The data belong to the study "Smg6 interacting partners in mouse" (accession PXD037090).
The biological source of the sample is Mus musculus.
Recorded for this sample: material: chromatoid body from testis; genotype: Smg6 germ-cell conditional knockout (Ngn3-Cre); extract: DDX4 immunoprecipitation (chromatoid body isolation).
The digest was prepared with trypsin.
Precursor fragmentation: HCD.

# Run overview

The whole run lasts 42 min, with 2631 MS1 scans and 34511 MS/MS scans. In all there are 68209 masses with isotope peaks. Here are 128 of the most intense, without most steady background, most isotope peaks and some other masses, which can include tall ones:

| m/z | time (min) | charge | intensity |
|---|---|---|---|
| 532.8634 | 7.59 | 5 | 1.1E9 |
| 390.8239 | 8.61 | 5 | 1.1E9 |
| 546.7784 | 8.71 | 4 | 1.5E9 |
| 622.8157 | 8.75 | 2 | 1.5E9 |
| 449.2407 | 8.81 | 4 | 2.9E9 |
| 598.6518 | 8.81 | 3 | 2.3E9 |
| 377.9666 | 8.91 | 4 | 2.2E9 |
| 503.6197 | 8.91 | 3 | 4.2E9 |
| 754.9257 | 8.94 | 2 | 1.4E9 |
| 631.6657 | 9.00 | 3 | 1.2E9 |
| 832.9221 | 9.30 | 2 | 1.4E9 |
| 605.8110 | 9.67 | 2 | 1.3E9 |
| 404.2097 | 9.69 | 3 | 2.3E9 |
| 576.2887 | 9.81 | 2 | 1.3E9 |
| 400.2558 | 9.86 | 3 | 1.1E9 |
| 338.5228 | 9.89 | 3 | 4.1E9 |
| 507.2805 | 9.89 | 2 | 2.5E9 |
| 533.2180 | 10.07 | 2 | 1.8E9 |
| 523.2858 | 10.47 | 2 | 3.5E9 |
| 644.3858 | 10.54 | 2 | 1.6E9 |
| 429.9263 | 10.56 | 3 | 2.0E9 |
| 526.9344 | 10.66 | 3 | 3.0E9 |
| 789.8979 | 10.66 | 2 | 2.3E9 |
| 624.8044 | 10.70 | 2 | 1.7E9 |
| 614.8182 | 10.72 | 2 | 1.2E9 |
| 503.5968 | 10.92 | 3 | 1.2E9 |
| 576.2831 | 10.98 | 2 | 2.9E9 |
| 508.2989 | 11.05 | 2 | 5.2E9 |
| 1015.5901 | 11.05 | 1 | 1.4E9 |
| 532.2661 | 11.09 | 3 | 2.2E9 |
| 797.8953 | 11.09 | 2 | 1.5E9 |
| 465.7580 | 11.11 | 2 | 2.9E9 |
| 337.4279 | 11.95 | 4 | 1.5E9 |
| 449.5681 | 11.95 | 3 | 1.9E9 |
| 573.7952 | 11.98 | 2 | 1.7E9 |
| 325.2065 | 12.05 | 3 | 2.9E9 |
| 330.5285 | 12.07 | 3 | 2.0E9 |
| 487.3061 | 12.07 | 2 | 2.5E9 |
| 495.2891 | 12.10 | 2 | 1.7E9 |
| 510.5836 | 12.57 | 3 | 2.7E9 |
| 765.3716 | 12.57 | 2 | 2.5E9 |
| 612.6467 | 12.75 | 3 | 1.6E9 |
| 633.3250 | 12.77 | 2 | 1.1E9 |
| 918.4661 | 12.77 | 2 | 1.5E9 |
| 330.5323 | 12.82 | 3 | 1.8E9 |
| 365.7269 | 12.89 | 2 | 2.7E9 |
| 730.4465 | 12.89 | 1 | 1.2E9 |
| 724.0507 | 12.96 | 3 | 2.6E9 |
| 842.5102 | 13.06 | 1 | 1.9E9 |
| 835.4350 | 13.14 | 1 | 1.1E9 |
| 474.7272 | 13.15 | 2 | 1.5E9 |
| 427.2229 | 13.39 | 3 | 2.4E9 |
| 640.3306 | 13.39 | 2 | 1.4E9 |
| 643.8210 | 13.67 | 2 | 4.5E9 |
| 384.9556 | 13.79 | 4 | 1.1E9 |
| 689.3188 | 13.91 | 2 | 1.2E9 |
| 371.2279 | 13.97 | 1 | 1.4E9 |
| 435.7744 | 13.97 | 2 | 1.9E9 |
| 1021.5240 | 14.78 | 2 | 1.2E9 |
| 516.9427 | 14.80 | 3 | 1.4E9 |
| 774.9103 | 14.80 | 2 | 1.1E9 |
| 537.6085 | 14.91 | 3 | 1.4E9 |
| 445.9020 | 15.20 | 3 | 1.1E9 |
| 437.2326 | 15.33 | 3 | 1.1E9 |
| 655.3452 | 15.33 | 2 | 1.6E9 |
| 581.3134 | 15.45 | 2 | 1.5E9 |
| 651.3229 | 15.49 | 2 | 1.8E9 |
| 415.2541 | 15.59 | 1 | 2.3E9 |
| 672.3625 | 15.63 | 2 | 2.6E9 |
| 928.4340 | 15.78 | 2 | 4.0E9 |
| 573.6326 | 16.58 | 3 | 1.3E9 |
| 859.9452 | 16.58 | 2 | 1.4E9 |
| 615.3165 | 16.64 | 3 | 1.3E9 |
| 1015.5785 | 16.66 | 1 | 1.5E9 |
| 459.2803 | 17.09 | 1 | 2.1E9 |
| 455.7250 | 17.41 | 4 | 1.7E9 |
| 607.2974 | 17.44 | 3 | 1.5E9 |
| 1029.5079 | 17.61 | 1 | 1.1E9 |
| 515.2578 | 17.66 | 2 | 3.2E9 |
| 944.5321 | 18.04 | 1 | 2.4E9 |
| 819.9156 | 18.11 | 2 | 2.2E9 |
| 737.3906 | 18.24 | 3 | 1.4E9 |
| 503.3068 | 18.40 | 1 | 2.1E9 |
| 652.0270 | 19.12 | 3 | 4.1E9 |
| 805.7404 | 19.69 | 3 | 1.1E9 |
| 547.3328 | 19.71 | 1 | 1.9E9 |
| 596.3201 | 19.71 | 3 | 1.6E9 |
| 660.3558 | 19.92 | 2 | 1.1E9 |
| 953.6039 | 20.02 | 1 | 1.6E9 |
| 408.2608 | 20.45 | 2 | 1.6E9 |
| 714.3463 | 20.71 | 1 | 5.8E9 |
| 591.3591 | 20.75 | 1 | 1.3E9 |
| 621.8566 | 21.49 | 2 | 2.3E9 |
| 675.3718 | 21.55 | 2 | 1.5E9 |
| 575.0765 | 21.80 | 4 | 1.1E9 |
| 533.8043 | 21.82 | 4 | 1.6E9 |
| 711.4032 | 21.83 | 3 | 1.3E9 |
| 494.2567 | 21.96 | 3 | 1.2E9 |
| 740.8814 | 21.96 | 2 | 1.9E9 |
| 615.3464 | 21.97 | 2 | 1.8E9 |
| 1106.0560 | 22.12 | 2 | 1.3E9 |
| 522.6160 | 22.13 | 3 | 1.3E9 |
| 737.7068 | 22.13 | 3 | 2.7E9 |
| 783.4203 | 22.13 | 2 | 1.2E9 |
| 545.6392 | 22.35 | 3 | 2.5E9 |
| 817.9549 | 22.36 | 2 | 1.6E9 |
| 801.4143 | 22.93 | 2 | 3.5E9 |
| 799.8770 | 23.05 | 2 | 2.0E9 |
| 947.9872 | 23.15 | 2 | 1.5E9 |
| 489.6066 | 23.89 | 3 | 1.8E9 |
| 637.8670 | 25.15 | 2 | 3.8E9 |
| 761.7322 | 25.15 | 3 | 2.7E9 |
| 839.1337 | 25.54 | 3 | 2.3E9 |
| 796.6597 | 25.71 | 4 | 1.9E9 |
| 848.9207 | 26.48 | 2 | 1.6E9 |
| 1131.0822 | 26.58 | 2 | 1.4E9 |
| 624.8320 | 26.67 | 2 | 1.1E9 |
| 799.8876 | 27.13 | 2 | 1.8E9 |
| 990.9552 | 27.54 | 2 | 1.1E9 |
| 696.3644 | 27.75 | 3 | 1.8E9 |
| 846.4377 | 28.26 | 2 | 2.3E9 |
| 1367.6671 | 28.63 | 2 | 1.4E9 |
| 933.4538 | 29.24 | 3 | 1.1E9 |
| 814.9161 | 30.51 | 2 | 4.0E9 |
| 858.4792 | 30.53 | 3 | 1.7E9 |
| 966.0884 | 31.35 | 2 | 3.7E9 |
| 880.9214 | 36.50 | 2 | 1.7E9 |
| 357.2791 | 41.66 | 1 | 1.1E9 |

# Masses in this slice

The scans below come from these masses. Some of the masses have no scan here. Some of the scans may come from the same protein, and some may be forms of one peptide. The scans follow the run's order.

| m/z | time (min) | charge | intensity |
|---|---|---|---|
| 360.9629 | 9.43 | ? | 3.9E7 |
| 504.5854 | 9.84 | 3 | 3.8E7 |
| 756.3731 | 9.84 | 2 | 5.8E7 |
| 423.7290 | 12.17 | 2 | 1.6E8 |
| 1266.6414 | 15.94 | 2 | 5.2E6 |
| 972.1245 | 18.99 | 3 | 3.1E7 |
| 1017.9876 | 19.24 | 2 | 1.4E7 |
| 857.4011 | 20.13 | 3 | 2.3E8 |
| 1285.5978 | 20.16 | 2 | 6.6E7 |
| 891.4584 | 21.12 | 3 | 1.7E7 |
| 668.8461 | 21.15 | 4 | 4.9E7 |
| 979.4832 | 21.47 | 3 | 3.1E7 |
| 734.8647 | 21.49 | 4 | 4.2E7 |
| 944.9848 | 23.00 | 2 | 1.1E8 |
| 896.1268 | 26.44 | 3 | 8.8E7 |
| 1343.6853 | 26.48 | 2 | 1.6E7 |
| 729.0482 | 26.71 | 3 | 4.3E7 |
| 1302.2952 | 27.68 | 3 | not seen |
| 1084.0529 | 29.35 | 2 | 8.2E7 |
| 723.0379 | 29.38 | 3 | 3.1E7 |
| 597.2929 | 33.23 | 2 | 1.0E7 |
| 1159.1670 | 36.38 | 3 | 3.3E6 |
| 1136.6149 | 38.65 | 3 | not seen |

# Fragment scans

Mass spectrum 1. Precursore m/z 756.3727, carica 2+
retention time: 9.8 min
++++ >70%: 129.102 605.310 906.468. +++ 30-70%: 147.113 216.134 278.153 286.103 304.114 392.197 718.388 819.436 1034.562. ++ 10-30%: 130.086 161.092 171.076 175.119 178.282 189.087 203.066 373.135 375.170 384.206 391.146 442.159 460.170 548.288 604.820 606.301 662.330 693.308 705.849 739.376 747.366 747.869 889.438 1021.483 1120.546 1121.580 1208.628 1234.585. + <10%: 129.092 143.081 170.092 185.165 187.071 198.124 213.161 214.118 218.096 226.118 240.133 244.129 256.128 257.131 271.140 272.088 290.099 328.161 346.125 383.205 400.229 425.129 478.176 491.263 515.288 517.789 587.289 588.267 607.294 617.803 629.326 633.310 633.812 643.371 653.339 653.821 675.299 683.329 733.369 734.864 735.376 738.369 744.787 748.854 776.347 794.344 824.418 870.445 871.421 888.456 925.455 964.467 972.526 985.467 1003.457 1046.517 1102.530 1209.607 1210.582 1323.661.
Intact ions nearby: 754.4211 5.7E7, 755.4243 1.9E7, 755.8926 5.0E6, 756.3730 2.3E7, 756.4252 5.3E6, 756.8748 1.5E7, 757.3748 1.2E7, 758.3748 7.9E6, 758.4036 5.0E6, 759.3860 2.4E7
Suggested sequence: TSDSSKSTLGGVNMK
Confidence: 99%
Assigned peaks:
  129.10 y1-H2O
  130.09 y1-NH3
  147.11 y1
  161.09 a2
  171.08 b2-H2O
  189.09 b2
  198.12 int(SK-H2O)
  203.07 int(SD)
  214.12 int(VN)
  216.13 int(SK)
  271.14 int(GVN)
  272.09 int(SDS-H2O)
  278.15 y2
  286.10 b3-H2O
  290.10 int(SDS)
  304.11 b3
  328.16 int(GGVN)
  373.14 b4-H2O
  375.17 y3-NH3
  391.15 b4
  392.20 y3
  460.17 b5-H2O
  478.18 b5
  491.26 y4
  517.79 y10++
  548.29 y5
  588.27 b6-H2O
  604.82 y12++
  605.31 y6
  617.80 b13++
  653.34 y13-H2O++
  653.82 y13-NH3++
  662.33 y13++
  675.30 b7-H2O
  683.33 b14++
  693.31 b7
  705.85 y14++
  718.39 y7
  747.37 parent-H2O++
  747.87 parent-NH3++
  776.35 b8-H2O
  794.34 b8
  819.44 y8
  888.46 y9-H2O
  889.44 b9-H2O
  906.47 y9
  964.47 b10
  1003.46 b11-H2O
  1021.48 b11
  1034.56 y10
  1102.53 b12-H2O
  1120.55 b12
  1121.58 y11
  1208.63 y12
  1234.59 b13
  1323.66 y13

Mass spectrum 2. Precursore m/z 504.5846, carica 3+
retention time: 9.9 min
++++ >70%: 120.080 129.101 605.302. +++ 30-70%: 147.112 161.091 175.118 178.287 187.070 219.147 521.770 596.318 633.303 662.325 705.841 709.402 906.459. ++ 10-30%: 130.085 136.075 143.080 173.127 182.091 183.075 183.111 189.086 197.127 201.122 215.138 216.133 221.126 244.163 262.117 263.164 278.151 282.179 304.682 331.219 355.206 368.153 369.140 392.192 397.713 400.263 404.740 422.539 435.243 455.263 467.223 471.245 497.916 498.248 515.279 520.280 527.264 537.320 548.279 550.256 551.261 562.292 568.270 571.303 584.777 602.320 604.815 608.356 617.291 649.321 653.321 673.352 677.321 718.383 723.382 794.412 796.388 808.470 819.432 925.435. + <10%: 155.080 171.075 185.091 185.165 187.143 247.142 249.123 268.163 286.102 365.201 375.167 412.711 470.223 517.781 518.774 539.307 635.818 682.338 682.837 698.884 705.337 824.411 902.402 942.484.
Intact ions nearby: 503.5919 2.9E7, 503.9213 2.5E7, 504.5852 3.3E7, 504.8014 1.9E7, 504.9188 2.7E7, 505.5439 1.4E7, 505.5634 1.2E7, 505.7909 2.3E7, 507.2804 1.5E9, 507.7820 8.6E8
Same neutral mass as scan 1, in a different charge state and at about the same time. Recurring here: that scan's y6, y7, y8, y9, y10++, y12++, y13++ and y14++.
Suggested sequence: TSDSSKSTLGGVNMK
Confidence: 99%
Assigned peaks:
  129.10 y1-H2O
  130.09 y1-NH3
  147.11 y1
  161.09 a2
  171.08 b2-H2O
  189.09 b2
  278.15 y2
  286.10 b3-H2O
  375.17 y3-NH3
  392.19 y3
  517.78 y10++
  548.28 y5
  604.82 y12++
  605.30 y6
  653.32 y13-H2O++
  662.33 y13++
  705.84 y14++
  718.38 y7
  819.43 y8
  906.46 y9

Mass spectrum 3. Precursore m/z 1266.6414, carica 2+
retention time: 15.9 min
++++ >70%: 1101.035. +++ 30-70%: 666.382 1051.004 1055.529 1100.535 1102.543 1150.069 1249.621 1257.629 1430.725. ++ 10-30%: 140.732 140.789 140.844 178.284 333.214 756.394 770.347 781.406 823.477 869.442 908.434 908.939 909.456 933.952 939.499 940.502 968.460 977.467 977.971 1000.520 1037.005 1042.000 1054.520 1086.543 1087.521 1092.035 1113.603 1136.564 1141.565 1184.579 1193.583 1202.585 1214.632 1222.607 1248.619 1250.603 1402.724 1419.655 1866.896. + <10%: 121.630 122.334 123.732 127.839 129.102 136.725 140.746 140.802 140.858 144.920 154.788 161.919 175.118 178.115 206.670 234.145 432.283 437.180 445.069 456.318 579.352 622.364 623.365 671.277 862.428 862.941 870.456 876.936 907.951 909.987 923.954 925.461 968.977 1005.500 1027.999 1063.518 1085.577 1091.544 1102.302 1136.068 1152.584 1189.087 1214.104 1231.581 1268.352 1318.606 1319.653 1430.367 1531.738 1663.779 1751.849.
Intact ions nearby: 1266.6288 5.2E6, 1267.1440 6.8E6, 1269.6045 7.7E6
Suggested sequence: GVGKREEIMITSEPSHDSFVVSK
Confidence: 99%
Assigned peaks:
  129.10 a2
  234.15 y2
  333.21 y3
  432.28 y4
  437.18 int(PSHD)
  579.35 y5
  666.38 y6
  671.28 int(PSHDSF)
  756.39 b7
  781.41 y7
  933.95 b17++
  968.46 b18-H2O++
  977.47 b18++
  977.97 b18++ 13C
  1000.52 b9
  1005.50 y9
  1042.00 b19-H2O++
  1051.00 b19++
  1087.52 y19-NH3++
  1091.54 b20-H2O++
  1092.04 b20-NH3++
  1100.54 b20++
  1101.04 b20++ 13C
  1102.54 y10
  1113.60 b10
  1141.57 b21-NH3++
  1150.07 b21++
  1184.58 b22-H2O++
  1193.58 b22++
  1214.63 b11
  1231.58 y11
  1257.63 parent-H2O++
  1318.61 y12
  1402.72 a13
  1419.66 y13
  1430.73 b13
  1663.78 y15
  1751.85 b16
  1866.90 b17

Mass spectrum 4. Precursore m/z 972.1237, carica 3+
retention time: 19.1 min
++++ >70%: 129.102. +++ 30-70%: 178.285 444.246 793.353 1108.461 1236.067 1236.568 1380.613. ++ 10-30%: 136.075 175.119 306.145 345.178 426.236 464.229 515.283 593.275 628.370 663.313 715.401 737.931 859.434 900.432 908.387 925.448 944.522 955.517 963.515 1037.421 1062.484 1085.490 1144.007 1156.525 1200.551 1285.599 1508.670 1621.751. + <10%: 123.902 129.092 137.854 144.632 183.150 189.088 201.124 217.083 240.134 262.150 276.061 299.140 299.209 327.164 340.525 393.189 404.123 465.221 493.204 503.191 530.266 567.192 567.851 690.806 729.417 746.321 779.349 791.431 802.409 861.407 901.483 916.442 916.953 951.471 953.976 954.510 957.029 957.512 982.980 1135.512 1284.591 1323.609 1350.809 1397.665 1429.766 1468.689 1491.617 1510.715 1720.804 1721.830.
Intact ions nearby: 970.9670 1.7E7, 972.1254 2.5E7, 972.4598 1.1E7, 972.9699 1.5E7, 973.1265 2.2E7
Suggested sequence: SEKVALYC(+57.02)DQVLQGSKAEDAEEAMSR
Confidence: 99%
Assigned peaks:
  136.08 Imm-Y
  175.12 y1
  189.09 a2
  217.08 b2
  262.15 y2
  299.21 int(KVA)
  327.16 b3-H2O
  345.18 b3
  393.19 y3
  404.12 int(C(+57.02)DQ)
  426.24 b4-H2O
  444.25 b4
  464.23 y4
  503.19 int(C(+57.02)DQV)
  515.28 b5
  567.19 int(YC(+57.02)DQ)
  593.28 y5
  628.37 b6
  690.81 y13++
  746.32 y14-NH3++
  791.43 b7
  793.35 y7
  908.39 y8
  916.44 y17-NH3++
  951.47 b8
  1037.42 y9
  1062.48 y19++
  1108.46 y10
  1144.01 y20++
  1200.55 y21++
  1236.07 y22++
  1236.57 y11
  1285.60 y23++
  1323.61 y12
  1380.61 y13
  1508.67 y14
  1621.75 y15
  1720.80 y16

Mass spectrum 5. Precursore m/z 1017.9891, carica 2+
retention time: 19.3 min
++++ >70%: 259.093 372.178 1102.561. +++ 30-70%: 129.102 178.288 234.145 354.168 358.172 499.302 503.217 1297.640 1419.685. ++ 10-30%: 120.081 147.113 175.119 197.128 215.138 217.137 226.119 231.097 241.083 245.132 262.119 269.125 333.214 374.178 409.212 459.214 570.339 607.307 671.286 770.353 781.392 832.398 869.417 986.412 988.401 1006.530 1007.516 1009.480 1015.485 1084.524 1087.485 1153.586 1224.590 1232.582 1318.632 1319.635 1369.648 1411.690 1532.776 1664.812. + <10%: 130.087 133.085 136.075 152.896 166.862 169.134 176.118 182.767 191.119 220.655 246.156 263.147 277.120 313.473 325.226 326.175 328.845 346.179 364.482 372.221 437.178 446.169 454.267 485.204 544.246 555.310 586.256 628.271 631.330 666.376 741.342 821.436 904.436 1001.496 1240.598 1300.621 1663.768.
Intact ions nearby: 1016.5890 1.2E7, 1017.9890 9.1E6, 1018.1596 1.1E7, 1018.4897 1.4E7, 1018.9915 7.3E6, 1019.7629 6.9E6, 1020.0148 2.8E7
Compared with scan 3, this peptide measures about 497.30 Da lighter. Shared peaks include scan 3's y2, y3, y6, y10, y12 and y13. Moved by the same mass: that scan's b7 to 259.09 (b2 here), b9 to 503.22 (b4 here).
Suggested sequence: EEIMITSEPSHDSFVVSK
Confidence: 99%
Assigned peaks:
  120.08 Imm-F
  129.10 y1-H2O
  130.09 y1-NH3
  147.11 y1
  197.13 int(IT-H2O)
  215.14 int(IT)
  217.14 int(IM-CO)
  231.10 a2
  234.15 y2
  241.08 b2-H2O
  245.13 int(IM)
  259.09 b2
  333.21 y3
  346.18 int(MIT)
  354.17 b3-H2O
  372.18 b3
  374.18 int(EIM)
  437.18 int(PSHD)
  485.20 b4-H2O
  503.22 b4
  607.31 y11-H2O++
  666.38 y6
  832.40 y15++
  1009.48 parent-NH3++
  1102.56 y10
  1300.62 y12-H2O
  1318.63 y12
  1319.64 y12 13C
  1419.69 y13
  1532.78 y14
Looks chimeric with: GNFGGSFAGSFGGAGGHAPGVAR, charge 2, m/z 1017.98; its peaks: y1 175.12, y2 246.16, y5 499.30, y6 570.34, y9 821.44, y13 1153.59, y15 1297.64

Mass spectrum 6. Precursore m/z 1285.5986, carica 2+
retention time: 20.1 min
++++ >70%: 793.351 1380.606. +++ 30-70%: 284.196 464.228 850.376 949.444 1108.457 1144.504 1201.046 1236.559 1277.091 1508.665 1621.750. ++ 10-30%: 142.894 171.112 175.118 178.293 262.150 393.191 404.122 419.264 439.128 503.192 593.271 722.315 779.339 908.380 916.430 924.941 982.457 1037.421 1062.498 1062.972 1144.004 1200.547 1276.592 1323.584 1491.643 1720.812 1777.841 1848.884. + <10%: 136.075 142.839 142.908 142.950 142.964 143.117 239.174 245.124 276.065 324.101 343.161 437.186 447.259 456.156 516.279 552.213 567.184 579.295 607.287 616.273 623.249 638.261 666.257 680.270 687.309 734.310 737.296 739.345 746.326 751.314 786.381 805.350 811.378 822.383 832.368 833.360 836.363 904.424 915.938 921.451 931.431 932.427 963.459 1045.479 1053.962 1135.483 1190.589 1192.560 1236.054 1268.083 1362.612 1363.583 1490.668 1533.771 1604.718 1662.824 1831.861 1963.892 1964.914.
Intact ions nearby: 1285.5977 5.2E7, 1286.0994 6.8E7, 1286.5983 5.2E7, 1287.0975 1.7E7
Against scan 4, the neutral mass is about 344.17 Da lighter. The peaks in common include scan 4's y12, y13, y14, y15, y16, y20++, y21++ and y22++. Moved by the same mass: that scan's b5 to 171.11 (b2 here), b6 to 284.20 (b3 here), b7 to 447.26 (b4 here).
Suggested sequence: VALYC(+57.02)DQVLQGSKAEDAEEAMSR
Confidence: 99%
Assigned peaks:
  136.08 Imm-Y
  143.12 a2
  171.11 b2
  175.12 y1
  245.12 y2-NH3
  262.15 y2
  276.07 int(C(+57.02)D)
  284.20 b3
  324.10 int(YC(+57.02))
  343.16 int(DQV)
  393.19 y3
  404.12 int(C(+57.02)DQ)
  419.26 a4
  437.19 int(LYC(+57.02))
  439.13 int(YC(+57.02)D)
  447.26 b4
  464.23 y4
  503.19 int(C(+57.02)DQV)
  552.21 int(LYC(+57.02)D)
  567.18 int(YC(+57.02)DQ)
  579.30 a5
  593.27 y5
  607.29 b5
  722.32 b6
  746.33 y14-NH3++
  793.35 y7
  811.38 y15++
  822.38 a7
  832.37 b7-H2O
  833.36 b7-NH3
  850.38 b7
  908.38 y8
  915.94 b17-H2O++
  916.43 b17-NH3++
  921.45 a8
  924.94 b17++
  931.43 b8-H2O
  932.43 b8-NH3
  949.44 b8
  982.46 y18++
  1037.42 y9
  1045.48 b19-NH3++
  1053.96 y19-NH3++
  1108.46 y10
  1135.48 y20-NH3++
  1144.00 y20++
  1144.50 y20++ 13C
  1190.59 b10
  1200.55 y21++
  1201.05 y21++ 13C
  1236.05 y22++
  1236.56 y11
  1276.59 parent-H2O++
  1277.09 parent-NH3++
  1323.58 y12
  1362.61 y13-H2O
  1363.58 y13-NH3
  1380.61 y13
  1490.67 y14-H2O
  1491.64 y14-NH3
  1508.67 y14
  1533.77 b14
  1604.72 y15-NH3
  1621.75 y15
  1662.82 b15
  1720.81 y16
  1777.84 b16
  1831.86 b17-NH3
  1848.88 b17
  1963.89 y18

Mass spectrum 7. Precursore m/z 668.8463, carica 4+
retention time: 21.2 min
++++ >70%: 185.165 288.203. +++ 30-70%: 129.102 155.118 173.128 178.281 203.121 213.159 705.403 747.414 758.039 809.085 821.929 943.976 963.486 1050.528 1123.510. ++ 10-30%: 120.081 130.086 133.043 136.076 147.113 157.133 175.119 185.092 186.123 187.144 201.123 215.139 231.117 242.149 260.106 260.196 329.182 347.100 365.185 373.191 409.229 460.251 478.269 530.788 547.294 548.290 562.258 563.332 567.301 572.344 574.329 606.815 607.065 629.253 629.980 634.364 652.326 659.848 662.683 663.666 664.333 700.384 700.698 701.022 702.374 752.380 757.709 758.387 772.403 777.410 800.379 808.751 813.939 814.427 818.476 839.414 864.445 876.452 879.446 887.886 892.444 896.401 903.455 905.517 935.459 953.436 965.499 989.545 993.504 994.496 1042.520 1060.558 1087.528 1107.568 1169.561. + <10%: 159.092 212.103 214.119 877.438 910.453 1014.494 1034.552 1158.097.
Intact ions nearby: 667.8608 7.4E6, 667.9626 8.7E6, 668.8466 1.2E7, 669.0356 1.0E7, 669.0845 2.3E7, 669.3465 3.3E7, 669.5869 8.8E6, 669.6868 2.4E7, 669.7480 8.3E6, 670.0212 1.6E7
Suggested sequence: VMQTLNVEMNNNRIEANLKGDIR
Confidence: 90%
Assigned peaks:
  175.12 y1
  203.12 a2
  231.12 b2
  288.20 y2
  329.18 int(TLN)
  460.25 y4
  634.36 y11-NH3++
  662.68 y17+++
  664.33 parent-H2O++++
  700.70 y18+++
  813.94 y14++
  879.45 y15++
  935.46 y16-NH3++
  943.98 y16++
  993.50 y17++
  1050.53 y18++

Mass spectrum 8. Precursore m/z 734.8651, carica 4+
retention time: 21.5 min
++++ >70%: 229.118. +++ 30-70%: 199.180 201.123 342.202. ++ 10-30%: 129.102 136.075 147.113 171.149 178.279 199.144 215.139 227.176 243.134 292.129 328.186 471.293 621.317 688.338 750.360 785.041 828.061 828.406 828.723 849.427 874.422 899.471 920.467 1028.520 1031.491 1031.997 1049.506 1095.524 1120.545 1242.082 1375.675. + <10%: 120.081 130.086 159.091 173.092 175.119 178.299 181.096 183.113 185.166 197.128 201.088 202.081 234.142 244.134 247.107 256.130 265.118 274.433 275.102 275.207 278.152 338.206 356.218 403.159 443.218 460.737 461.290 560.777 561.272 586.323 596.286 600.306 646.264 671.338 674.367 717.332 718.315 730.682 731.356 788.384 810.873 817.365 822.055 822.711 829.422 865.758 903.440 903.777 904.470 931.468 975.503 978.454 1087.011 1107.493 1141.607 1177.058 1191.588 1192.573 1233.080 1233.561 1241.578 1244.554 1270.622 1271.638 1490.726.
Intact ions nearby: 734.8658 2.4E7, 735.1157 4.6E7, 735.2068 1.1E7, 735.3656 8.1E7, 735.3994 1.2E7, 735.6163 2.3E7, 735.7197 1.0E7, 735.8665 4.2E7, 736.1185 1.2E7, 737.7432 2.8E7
Suggested sequence: VELIEYQSNIKEDPSAAEAVEC(+57.02)WKK
Confidence: 99%
Assigned peaks:
  129.10 y1-H2O
  130.09 y1-NH3
  136.08 Imm-Y
  147.11 y1
  159.09 Imm-W
  173.09 int(AE-CO)
  199.18 int(LI-CO)
  201.09 int(AE)
  201.12 a2
  202.08 int(SN)
  215.14 int(EL-CO)
  227.18 int(LI)
  229.12 b2
  243.13 int(EL)
  256.13 int(PSA)
  275.21 y2
  292.13 int(YQ)
  338.21 int(ELI-H2O)
  342.20 b3
  356.22 int(ELI)
  460.74 y7++
  461.29 y3
  560.78 y9++
  621.32 y4
  688.34 y12++
  730.68 y19+++
  750.36 y5
  785.04 y20+++
  828.06 y21+++
  849.43 y6
  865.76 y22+++
  874.42 y15++
  903.44 y23+++
  903.78 y23+++ 13C
  920.47 y7
  1031.49 y18++
  1032.00 y18++ 13C
  1049.51 y8
  1087.01 y19-NH3++
  1095.52 y19++
  1120.55 y9
  1177.06 y20++
  1191.59 y10
  1233.08 y21-NH3++
  1241.58 y21++
  1242.08 y21++ 13C
  1375.68 y12

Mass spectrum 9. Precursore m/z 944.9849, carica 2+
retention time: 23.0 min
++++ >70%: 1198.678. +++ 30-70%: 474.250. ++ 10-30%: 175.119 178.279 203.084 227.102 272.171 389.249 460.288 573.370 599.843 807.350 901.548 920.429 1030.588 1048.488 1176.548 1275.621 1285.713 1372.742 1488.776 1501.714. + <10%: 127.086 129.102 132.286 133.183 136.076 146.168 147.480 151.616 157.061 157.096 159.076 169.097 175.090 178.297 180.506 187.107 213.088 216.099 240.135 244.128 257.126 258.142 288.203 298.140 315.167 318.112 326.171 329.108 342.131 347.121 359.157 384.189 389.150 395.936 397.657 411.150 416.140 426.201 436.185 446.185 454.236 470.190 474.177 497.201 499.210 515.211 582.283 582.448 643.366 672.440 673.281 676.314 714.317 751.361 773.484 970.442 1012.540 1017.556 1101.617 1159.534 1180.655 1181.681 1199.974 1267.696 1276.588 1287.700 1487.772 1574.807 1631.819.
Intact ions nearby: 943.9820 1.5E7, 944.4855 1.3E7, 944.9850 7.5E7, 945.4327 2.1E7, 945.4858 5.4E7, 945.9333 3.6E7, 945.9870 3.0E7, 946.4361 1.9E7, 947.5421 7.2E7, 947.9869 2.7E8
Suggested sequence: ASVGSDSSPAEQTVLATLR
Confidence: 99%
Assigned peaks:
  129.10 int(VG-CO)
  157.10 int(VG)
  159.08 b2
  169.10 int(PA)
  175.12 y1
  187.11 int(SV)
  240.14 b3-H2O
  244.13 int(SVG)
  258.14 b3
  288.20 y2
  298.14 int(PAE)
  315.17 b4
  347.12 int(GSDS)
  359.16 int(EQT)
  384.19 b5-H2O
  389.25 y3
  426.20 int(PAEQ)
  460.29 y4
  499.21 b6-H2O
  573.37 y5
  599.84 y11++
  643.37 y12++
  672.44 y6
  673.28 b8-H2O
  773.48 y7
  901.55 y8
  1030.59 y9
  1101.62 y10
  1180.66 y11-H2O
  1198.68 y11
  1267.70 y12-H2O
  1285.71 y12
  1372.74 y13
  1487.77 y14
  1488.78 y14 13C
  1574.81 y15
  1631.82 y16

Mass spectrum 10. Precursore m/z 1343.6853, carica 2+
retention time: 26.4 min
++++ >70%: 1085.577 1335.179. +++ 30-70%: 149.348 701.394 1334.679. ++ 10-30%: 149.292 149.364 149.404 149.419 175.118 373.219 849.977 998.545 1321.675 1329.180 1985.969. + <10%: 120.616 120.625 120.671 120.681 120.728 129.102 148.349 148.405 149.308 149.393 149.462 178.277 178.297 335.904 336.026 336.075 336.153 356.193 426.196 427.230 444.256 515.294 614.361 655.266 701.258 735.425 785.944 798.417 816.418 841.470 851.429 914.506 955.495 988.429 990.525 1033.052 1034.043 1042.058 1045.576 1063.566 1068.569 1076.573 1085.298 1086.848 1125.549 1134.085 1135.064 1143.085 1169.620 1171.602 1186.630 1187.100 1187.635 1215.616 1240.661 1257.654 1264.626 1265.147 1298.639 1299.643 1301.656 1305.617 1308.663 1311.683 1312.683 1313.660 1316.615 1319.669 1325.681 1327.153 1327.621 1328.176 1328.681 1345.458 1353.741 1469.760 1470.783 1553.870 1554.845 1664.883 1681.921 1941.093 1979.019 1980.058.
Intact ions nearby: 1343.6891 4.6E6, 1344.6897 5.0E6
Against scan 9, the neutral mass is about 797.40 Da heavier. The peaks in common include scan 9's y1. Shifted by that mass, divided by the ion's charge: that scan's y11++ to 998.55 (y19++ here), y12++ to 1042.06 (y20++ here).
Suggested sequence: ASVGSDSSPAEQTVLATLRDSVAAPTR
Confidence: 99%
Assigned peaks:
  175.12 y1
  356.19 y3-NH3
  373.22 y3
  426.20 int(PAEQ)
  427.23 y4-NH3
  444.26 y4
  515.29 y5
  614.36 y6
  701.39 y7
  735.43 y14++
  785.94 y15++
  798.42 y8-H2O
  816.42 y8
  841.47 y16-NH3++
  849.98 y16++
  914.51 y17++
  955.50 y9-NH3
  988.43 b11
  998.55 y19++
  1033.05 y20-H2O++
  1042.06 y20++
  1068.57 y10-NH3
  1076.57 y21-H2O++
  1085.58 y21++
  1134.09 y22-H2O++
  1143.09 y22++
  1169.62 y11-NH3
  1240.66 y12-NH3
  1299.64 y26-NH3++
  1334.68 parent-H2O++
  1335.18 parent-NH3++
  1353.74 y13-NH3
  1553.87 y15-NH3
  1681.92 y16-NH3
  1985.97 b20

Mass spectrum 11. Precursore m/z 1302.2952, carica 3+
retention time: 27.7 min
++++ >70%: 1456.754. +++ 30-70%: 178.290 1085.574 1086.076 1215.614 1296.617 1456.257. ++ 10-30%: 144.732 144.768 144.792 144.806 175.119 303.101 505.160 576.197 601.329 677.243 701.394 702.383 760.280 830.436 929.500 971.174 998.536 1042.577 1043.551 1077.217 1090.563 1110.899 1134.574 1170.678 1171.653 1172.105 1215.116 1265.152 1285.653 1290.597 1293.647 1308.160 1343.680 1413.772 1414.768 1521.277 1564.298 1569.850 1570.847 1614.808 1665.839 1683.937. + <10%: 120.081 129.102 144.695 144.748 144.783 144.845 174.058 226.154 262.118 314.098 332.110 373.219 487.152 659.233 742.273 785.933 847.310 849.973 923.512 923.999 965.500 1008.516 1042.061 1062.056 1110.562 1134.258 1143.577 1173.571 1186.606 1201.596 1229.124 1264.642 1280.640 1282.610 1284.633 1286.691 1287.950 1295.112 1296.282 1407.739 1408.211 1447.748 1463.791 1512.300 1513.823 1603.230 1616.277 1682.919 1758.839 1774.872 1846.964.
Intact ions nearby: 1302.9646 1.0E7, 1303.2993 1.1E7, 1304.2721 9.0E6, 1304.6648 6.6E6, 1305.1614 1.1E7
Against scan 10, the neutral mass is about 1218.51 Da heavier. Shared peaks include that scan's y1, y3, y7, y16++, y19++, y20++ and y21++.
Suggested sequence: (+42.01)-MESDATTSEPKASVGSDSSPAEQTVLATLRDSVAAPTR
Confidence: 99%
Assigned peaks:
  174.06 b1
  175.12 y1
  303.10 b2
  314.10 int(ESD-H2O)
  332.11 int(ESD)
  373.22 y3
  487.15 b4-H2O
  505.16 b4
  576.20 b5
  659.23 b6-H2O
  677.24 b6
  701.39 y7
  760.28 b7-H2O
  847.31 b8-H2O
  849.97 y16++
  998.54 y19++
  1042.06 y20++
  1085.57 y21++
  1086.08 y21++ 13C
  1134.57 y22-NH3++
  1186.61 y23++
  1201.60 y36+++
  1215.12 y24++
  1215.61 y24++ 13C
  1264.64 y25++
  1265.15 y25++ 13C
  1296.28 parent-H2O+++
  1296.62 parent-NH3+++
  1308.16 y26++
  1343.68 y27++
  1407.74 y28++
  1447.75 y29-NH3++
  1456.26 y29++
  1456.75 y29++ 13C
  1564.30 y31++
  1614.81 y32++

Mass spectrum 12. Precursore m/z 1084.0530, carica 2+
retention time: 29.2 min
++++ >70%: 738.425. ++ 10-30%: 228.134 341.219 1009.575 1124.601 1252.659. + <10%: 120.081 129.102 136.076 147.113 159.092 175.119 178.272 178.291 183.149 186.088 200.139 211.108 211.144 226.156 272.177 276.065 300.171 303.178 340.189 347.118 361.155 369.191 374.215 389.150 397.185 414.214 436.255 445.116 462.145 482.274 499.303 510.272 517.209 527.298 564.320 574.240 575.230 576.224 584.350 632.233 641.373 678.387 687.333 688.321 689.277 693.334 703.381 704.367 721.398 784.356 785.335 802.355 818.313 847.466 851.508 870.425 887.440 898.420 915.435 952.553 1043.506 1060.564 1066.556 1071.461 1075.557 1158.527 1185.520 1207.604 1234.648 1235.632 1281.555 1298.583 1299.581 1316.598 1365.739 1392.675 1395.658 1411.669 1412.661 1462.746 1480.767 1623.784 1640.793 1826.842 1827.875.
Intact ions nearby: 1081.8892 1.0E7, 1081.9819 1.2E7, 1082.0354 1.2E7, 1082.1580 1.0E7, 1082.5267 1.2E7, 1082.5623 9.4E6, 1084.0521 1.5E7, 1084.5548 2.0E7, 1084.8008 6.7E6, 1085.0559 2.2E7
Suggested sequence: INLWC(+57.02)DIQDGTIPGPIAQR
Confidence: 99%
Assigned peaks:
  159.09 Imm-W
  175.12 y1
  183.15 int(IP-CO)
  200.14 a2
  211.11 b2-NH3
  211.14 int(IP)
  228.13 b2
  272.18 int(LW-CO)
  276.07 int(C(+57.02)D)
  300.17 int(LW)
  303.18 y2
  341.22 b3
  347.12 int(WC(+57.02))
  374.22 y3
  389.15 int(C(+57.02)DI)
  414.21 int(NLW)
  436.26 int(PGPIA)
  462.15 int(WC(+57.02)D)
  499.30 a4
  510.27 b4-NH3
  517.21 int(C(+57.02)DIQ)
  527.30 b4
  574.24 int(NLWC(+57.02))
  575.23 int(LWC(+57.02)D)
  584.35 y5
  641.37 y6
  687.33 b5
  721.40 y7-NH3
  738.43 y7
  784.36 b6-H2O
  785.34 b6-NH3
  802.36 b6
  851.51 y8
  887.44 a7
  898.42 b7-NH3
  915.44 b7
  952.55 y9
  1009.58 y10
  1043.51 b8
  1075.56 parent-NH3++
  1124.60 y11
  1158.53 b9
  1234.65 y12-H2O
  1235.63 y12-NH3
  1252.66 y12
  1298.58 b11-H2O
  1299.58 b11-NH3
  1316.60 b11
  1365.74 y13
  1411.67 b12-H2O
  1412.66 b12-NH3
  1462.75 y14-H2O
  1480.77 y14
  1623.78 y15-NH3
  1640.79 y15

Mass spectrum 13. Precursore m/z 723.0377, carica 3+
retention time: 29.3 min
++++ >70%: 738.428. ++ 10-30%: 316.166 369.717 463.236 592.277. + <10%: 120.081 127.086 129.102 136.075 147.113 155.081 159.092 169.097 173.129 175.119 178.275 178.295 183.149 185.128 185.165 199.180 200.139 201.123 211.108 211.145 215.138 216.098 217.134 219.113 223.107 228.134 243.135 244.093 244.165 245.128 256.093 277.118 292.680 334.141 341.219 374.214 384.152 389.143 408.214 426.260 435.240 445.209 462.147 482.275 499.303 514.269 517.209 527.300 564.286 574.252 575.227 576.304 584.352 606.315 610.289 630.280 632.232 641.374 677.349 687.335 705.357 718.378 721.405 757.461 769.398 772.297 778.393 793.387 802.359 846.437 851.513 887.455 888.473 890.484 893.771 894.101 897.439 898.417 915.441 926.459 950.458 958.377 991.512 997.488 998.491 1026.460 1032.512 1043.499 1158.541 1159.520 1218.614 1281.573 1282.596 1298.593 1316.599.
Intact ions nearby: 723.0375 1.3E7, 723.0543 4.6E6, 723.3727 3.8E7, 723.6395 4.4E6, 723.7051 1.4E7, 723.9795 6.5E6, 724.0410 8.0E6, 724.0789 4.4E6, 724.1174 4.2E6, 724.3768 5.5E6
The same neutral mass as scan 12, in a different charge state and at about the same time. The peaks in common include that scan's b8, b11, y1, y3, y5, y6, y7 and y8.
Suggested sequence: INLWC(+57.02)DIQDGTIPGPIAQR
Confidence: 99%
Assigned peaks:
  127.09 int(PG-CO)
  155.08 int(PG)
  159.09 Imm-W
  175.12 y1
  183.15 int(IP-CO)
  185.13 int(IA)
  200.14 a2
  211.11 b2-NH3
  211.15 int(IP)
  215.14 int(TI)
  216.10 int(QD-CO)
  228.13 b2
  244.09 int(QD)
  292.68 y5++
  341.22 b3
  369.72 y7++
  374.21 y3
  426.26 y8++
  462.15 int(WC(+57.02)D)
  499.30 a4
  517.21 int(C(+57.02)DIQ)
  527.30 b4
  575.23 int(LWC(+57.02)D)
  584.35 y5
  641.37 y6
  687.34 b5
  721.41 y7-NH3
  738.43 y7
  802.36 b6
  851.51 y8
  897.44 b7-H2O
  898.42 b7-NH3
  915.44 b7
  1043.50 b8
  1298.59 b11-H2O
  1316.60 b11

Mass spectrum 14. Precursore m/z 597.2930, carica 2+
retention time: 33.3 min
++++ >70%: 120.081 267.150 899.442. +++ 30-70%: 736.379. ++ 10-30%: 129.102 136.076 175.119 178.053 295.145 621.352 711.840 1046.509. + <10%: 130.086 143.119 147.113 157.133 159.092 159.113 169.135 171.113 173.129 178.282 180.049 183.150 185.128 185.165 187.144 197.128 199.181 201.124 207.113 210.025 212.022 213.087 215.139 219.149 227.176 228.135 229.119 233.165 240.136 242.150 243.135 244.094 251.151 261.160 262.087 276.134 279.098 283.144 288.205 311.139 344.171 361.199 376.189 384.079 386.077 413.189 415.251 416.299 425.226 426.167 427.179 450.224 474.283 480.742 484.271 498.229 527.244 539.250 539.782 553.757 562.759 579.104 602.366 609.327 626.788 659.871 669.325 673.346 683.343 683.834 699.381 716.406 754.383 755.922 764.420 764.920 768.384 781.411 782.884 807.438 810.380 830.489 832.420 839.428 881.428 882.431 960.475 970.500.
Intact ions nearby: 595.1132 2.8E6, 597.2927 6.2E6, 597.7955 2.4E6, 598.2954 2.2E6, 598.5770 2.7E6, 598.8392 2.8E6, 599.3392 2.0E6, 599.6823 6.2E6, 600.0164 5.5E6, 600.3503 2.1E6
Suggested sequence: FFYDFLWR
Confidence: 99%
Assigned peaks:
  120.08 Imm-F
  136.08 Imm-Y
  159.09 Imm-W
  175.12 y1
  233.17 int(FL-CO)
  261.16 int(FL)
  267.15 a2
  279.10 int(YD)
  283.14 int(FY-CO)
  295.15 b2
  311.14 int(FY)
  344.17 y2-NH3
  361.20 y2
  376.19 int(DFL)
  426.17 int(FYD)
  450.22 y6++
  474.28 y3
  539.25 int(YDFL)
  621.35 y4
  736.38 y5
  881.43 y6-H2O
  899.44 y6
  1046.51 y7

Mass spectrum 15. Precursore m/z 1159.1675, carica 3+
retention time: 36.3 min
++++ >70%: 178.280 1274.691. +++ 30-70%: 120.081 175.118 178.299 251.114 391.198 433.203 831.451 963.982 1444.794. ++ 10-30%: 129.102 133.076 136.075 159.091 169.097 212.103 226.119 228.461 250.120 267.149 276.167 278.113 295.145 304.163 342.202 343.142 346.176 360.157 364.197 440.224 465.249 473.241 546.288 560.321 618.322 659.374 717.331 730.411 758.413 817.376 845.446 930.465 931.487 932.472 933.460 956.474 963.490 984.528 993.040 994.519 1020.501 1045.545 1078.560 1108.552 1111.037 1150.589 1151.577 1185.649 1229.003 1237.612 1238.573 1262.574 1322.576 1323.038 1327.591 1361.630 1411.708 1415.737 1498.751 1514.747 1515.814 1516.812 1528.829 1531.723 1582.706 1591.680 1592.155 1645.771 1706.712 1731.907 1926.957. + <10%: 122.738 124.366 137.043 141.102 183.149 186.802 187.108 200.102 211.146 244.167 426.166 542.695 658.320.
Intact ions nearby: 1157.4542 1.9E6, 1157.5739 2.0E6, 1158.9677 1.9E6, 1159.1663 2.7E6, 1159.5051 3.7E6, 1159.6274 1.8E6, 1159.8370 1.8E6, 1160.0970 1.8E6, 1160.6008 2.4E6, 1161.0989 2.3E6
Suggested sequence: FFYDFLWRDWDDEENC(+57.02)ENYTALIEER
Confidence: 99%
Assigned peaks:
  120.08 Imm-F
  136.08 Imm-Y
  159.09 Imm-W
  175.12 y1
  267.15 a2
  295.15 b2
  304.16 y2
  426.17 int(FYD)
  433.20 y3
  546.29 y4
  659.37 y5
  730.41 y6
  831.45 y7
  994.52 y8
  1108.55 y9
  1229.00 y19++
  1237.61 y10
  1323.04 b19++
  1591.68 b11
  1706.71 b12
Looks chimeric with: LIDMLSEAGLPVIEATSFVSPK, charge 2, m/z 1159.12; its peaks: y2 244.17, b3 342.20, b4 473.24, b9 930.47, y12 1274.69, y14 1444.79, y17 1731.91

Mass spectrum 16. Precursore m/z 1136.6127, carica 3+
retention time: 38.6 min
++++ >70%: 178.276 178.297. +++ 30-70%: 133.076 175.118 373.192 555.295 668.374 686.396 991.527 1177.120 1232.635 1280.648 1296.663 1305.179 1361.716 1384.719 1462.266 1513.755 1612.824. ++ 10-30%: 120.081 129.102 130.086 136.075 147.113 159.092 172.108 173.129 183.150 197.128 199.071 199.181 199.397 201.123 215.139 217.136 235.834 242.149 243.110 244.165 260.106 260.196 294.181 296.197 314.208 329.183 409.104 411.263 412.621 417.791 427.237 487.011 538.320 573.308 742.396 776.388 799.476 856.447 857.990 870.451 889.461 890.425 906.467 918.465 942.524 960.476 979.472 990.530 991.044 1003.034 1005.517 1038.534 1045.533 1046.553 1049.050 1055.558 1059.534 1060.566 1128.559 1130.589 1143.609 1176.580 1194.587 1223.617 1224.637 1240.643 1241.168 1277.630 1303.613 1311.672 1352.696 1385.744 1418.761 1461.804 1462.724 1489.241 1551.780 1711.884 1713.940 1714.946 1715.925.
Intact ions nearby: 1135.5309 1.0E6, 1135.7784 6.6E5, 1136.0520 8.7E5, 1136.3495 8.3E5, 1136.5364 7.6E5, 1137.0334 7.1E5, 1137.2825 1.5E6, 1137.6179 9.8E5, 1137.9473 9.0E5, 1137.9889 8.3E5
Suggested sequence: LMQLSLIQQGTVDGIVVVESGHLTLENC(+57.02)LLK
Confidence: 99%
Assigned peaks:
  129.10 y1-H2O
  130.09 y1-NH3
  147.11 y1
  217.14 a2
  260.20 y2
  296.20 int(LSL-H2O)
  314.21 int(LSL)
  329.18 int(QLS)
  373.19 b3
  555.30 b5-H2O
  573.31 b5
  668.37 b6-H2O
  686.40 b6
  776.39 y6
  799.48 b7
  856.45 y15++
  990.53 y8
  991.04 y18++
  1130.59 parent-H2O+++
  1177.12 y22++
  1232.64 y23-NH3++
  1241.17 y23++
  1280.65 y11-NH3
  1296.66 y24-NH3++
  1305.18 y24++
  1352.70 y25-H2O++
  1361.72 y25++
  1384.72 y12
  1461.80 y27++
  1513.76 y13
  1612.82 y14
  1711.88 y15

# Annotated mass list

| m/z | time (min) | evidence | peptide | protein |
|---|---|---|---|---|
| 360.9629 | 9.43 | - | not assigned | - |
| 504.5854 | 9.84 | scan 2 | TSDSSKSTLGGVNMK | Shcbp1l |
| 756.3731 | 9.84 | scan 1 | TSDSSKSTLGGVNMK | Shcbp1l |
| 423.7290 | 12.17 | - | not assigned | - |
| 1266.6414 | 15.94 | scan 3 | GVGKREEIMITSEPSHDSFVVSK | Shcbp1l |
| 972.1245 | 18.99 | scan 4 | SEKVALYC(+57.02)DQVLQGSKAEDAEEAMSR | Shcbp1l |
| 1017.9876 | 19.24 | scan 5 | EEIMITSEPSHDSFVVSK | Shcbp1l |
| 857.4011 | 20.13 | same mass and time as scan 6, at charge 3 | VALYC(+57.02)DQVLQGSKAEDAEEAMSR | Shcbp1l |
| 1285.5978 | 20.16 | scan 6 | VALYC(+57.02)DQVLQGSKAEDAEEAMSR | Shcbp1l |
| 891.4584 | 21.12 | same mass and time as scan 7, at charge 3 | VMQTLNVEMNNNRIEANLKGDIR | Shcbp1l |
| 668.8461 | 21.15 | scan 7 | VMQTLNVEMNNNRIEANLKGDIR | Shcbp1l |
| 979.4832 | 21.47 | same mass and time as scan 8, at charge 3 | VELIEYQSNIKEDPSAAEAVEC(+57.02)WKK | Shcbp1l |
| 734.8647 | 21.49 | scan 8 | VELIEYQSNIKEDPSAAEAVEC(+57.02)WKK | Shcbp1l |
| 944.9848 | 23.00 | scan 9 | ASVGSDSSPAEQTVLATLR | Shcbp1l |
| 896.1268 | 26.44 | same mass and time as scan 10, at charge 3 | ASVGSDSSPAEQTVLATLRDSVAAPTR | Shcbp1l |
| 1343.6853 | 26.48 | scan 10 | ASVGSDSSPAEQTVLATLRDSVAAPTR | Shcbp1l |
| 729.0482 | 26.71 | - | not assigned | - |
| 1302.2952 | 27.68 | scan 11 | (+42.01)-MESDATTSEPKASVGSDSSPAEQTVLATLRDSVAAPTR | Shcbp1l |
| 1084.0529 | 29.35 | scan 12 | INLWC(+57.02)DIQDGTIPGPIAQR | Shcbp1l |
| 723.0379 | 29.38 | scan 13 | INLWC(+57.02)DIQDGTIPGPIAQR | Shcbp1l |
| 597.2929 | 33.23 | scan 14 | FFYDFLWR | Shcbp1l |
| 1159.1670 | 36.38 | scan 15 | FFYDFLWRDWDDEENC(+57.02)ENYTALIEER | Shcbp1l |
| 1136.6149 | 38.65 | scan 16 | LMQLSLIQQGTVDGIVVVESGHLTLENC(+57.02)LLK | Shcbp1l |

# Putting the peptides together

- Scans 1, 2, 3, 4, 5, 6, 7, 8, 9, 10, 11, 12, 13, 14, 15 and 16: 14 peptides of Testicular spindle-associated protein SHCBP1L (Shcbp1l, Q3TTP0). These scans cover residues 1-38, 106-131, 244-288, 301-325, 432-454, 460-490, 542-556 and 613-635 of its 639 residues.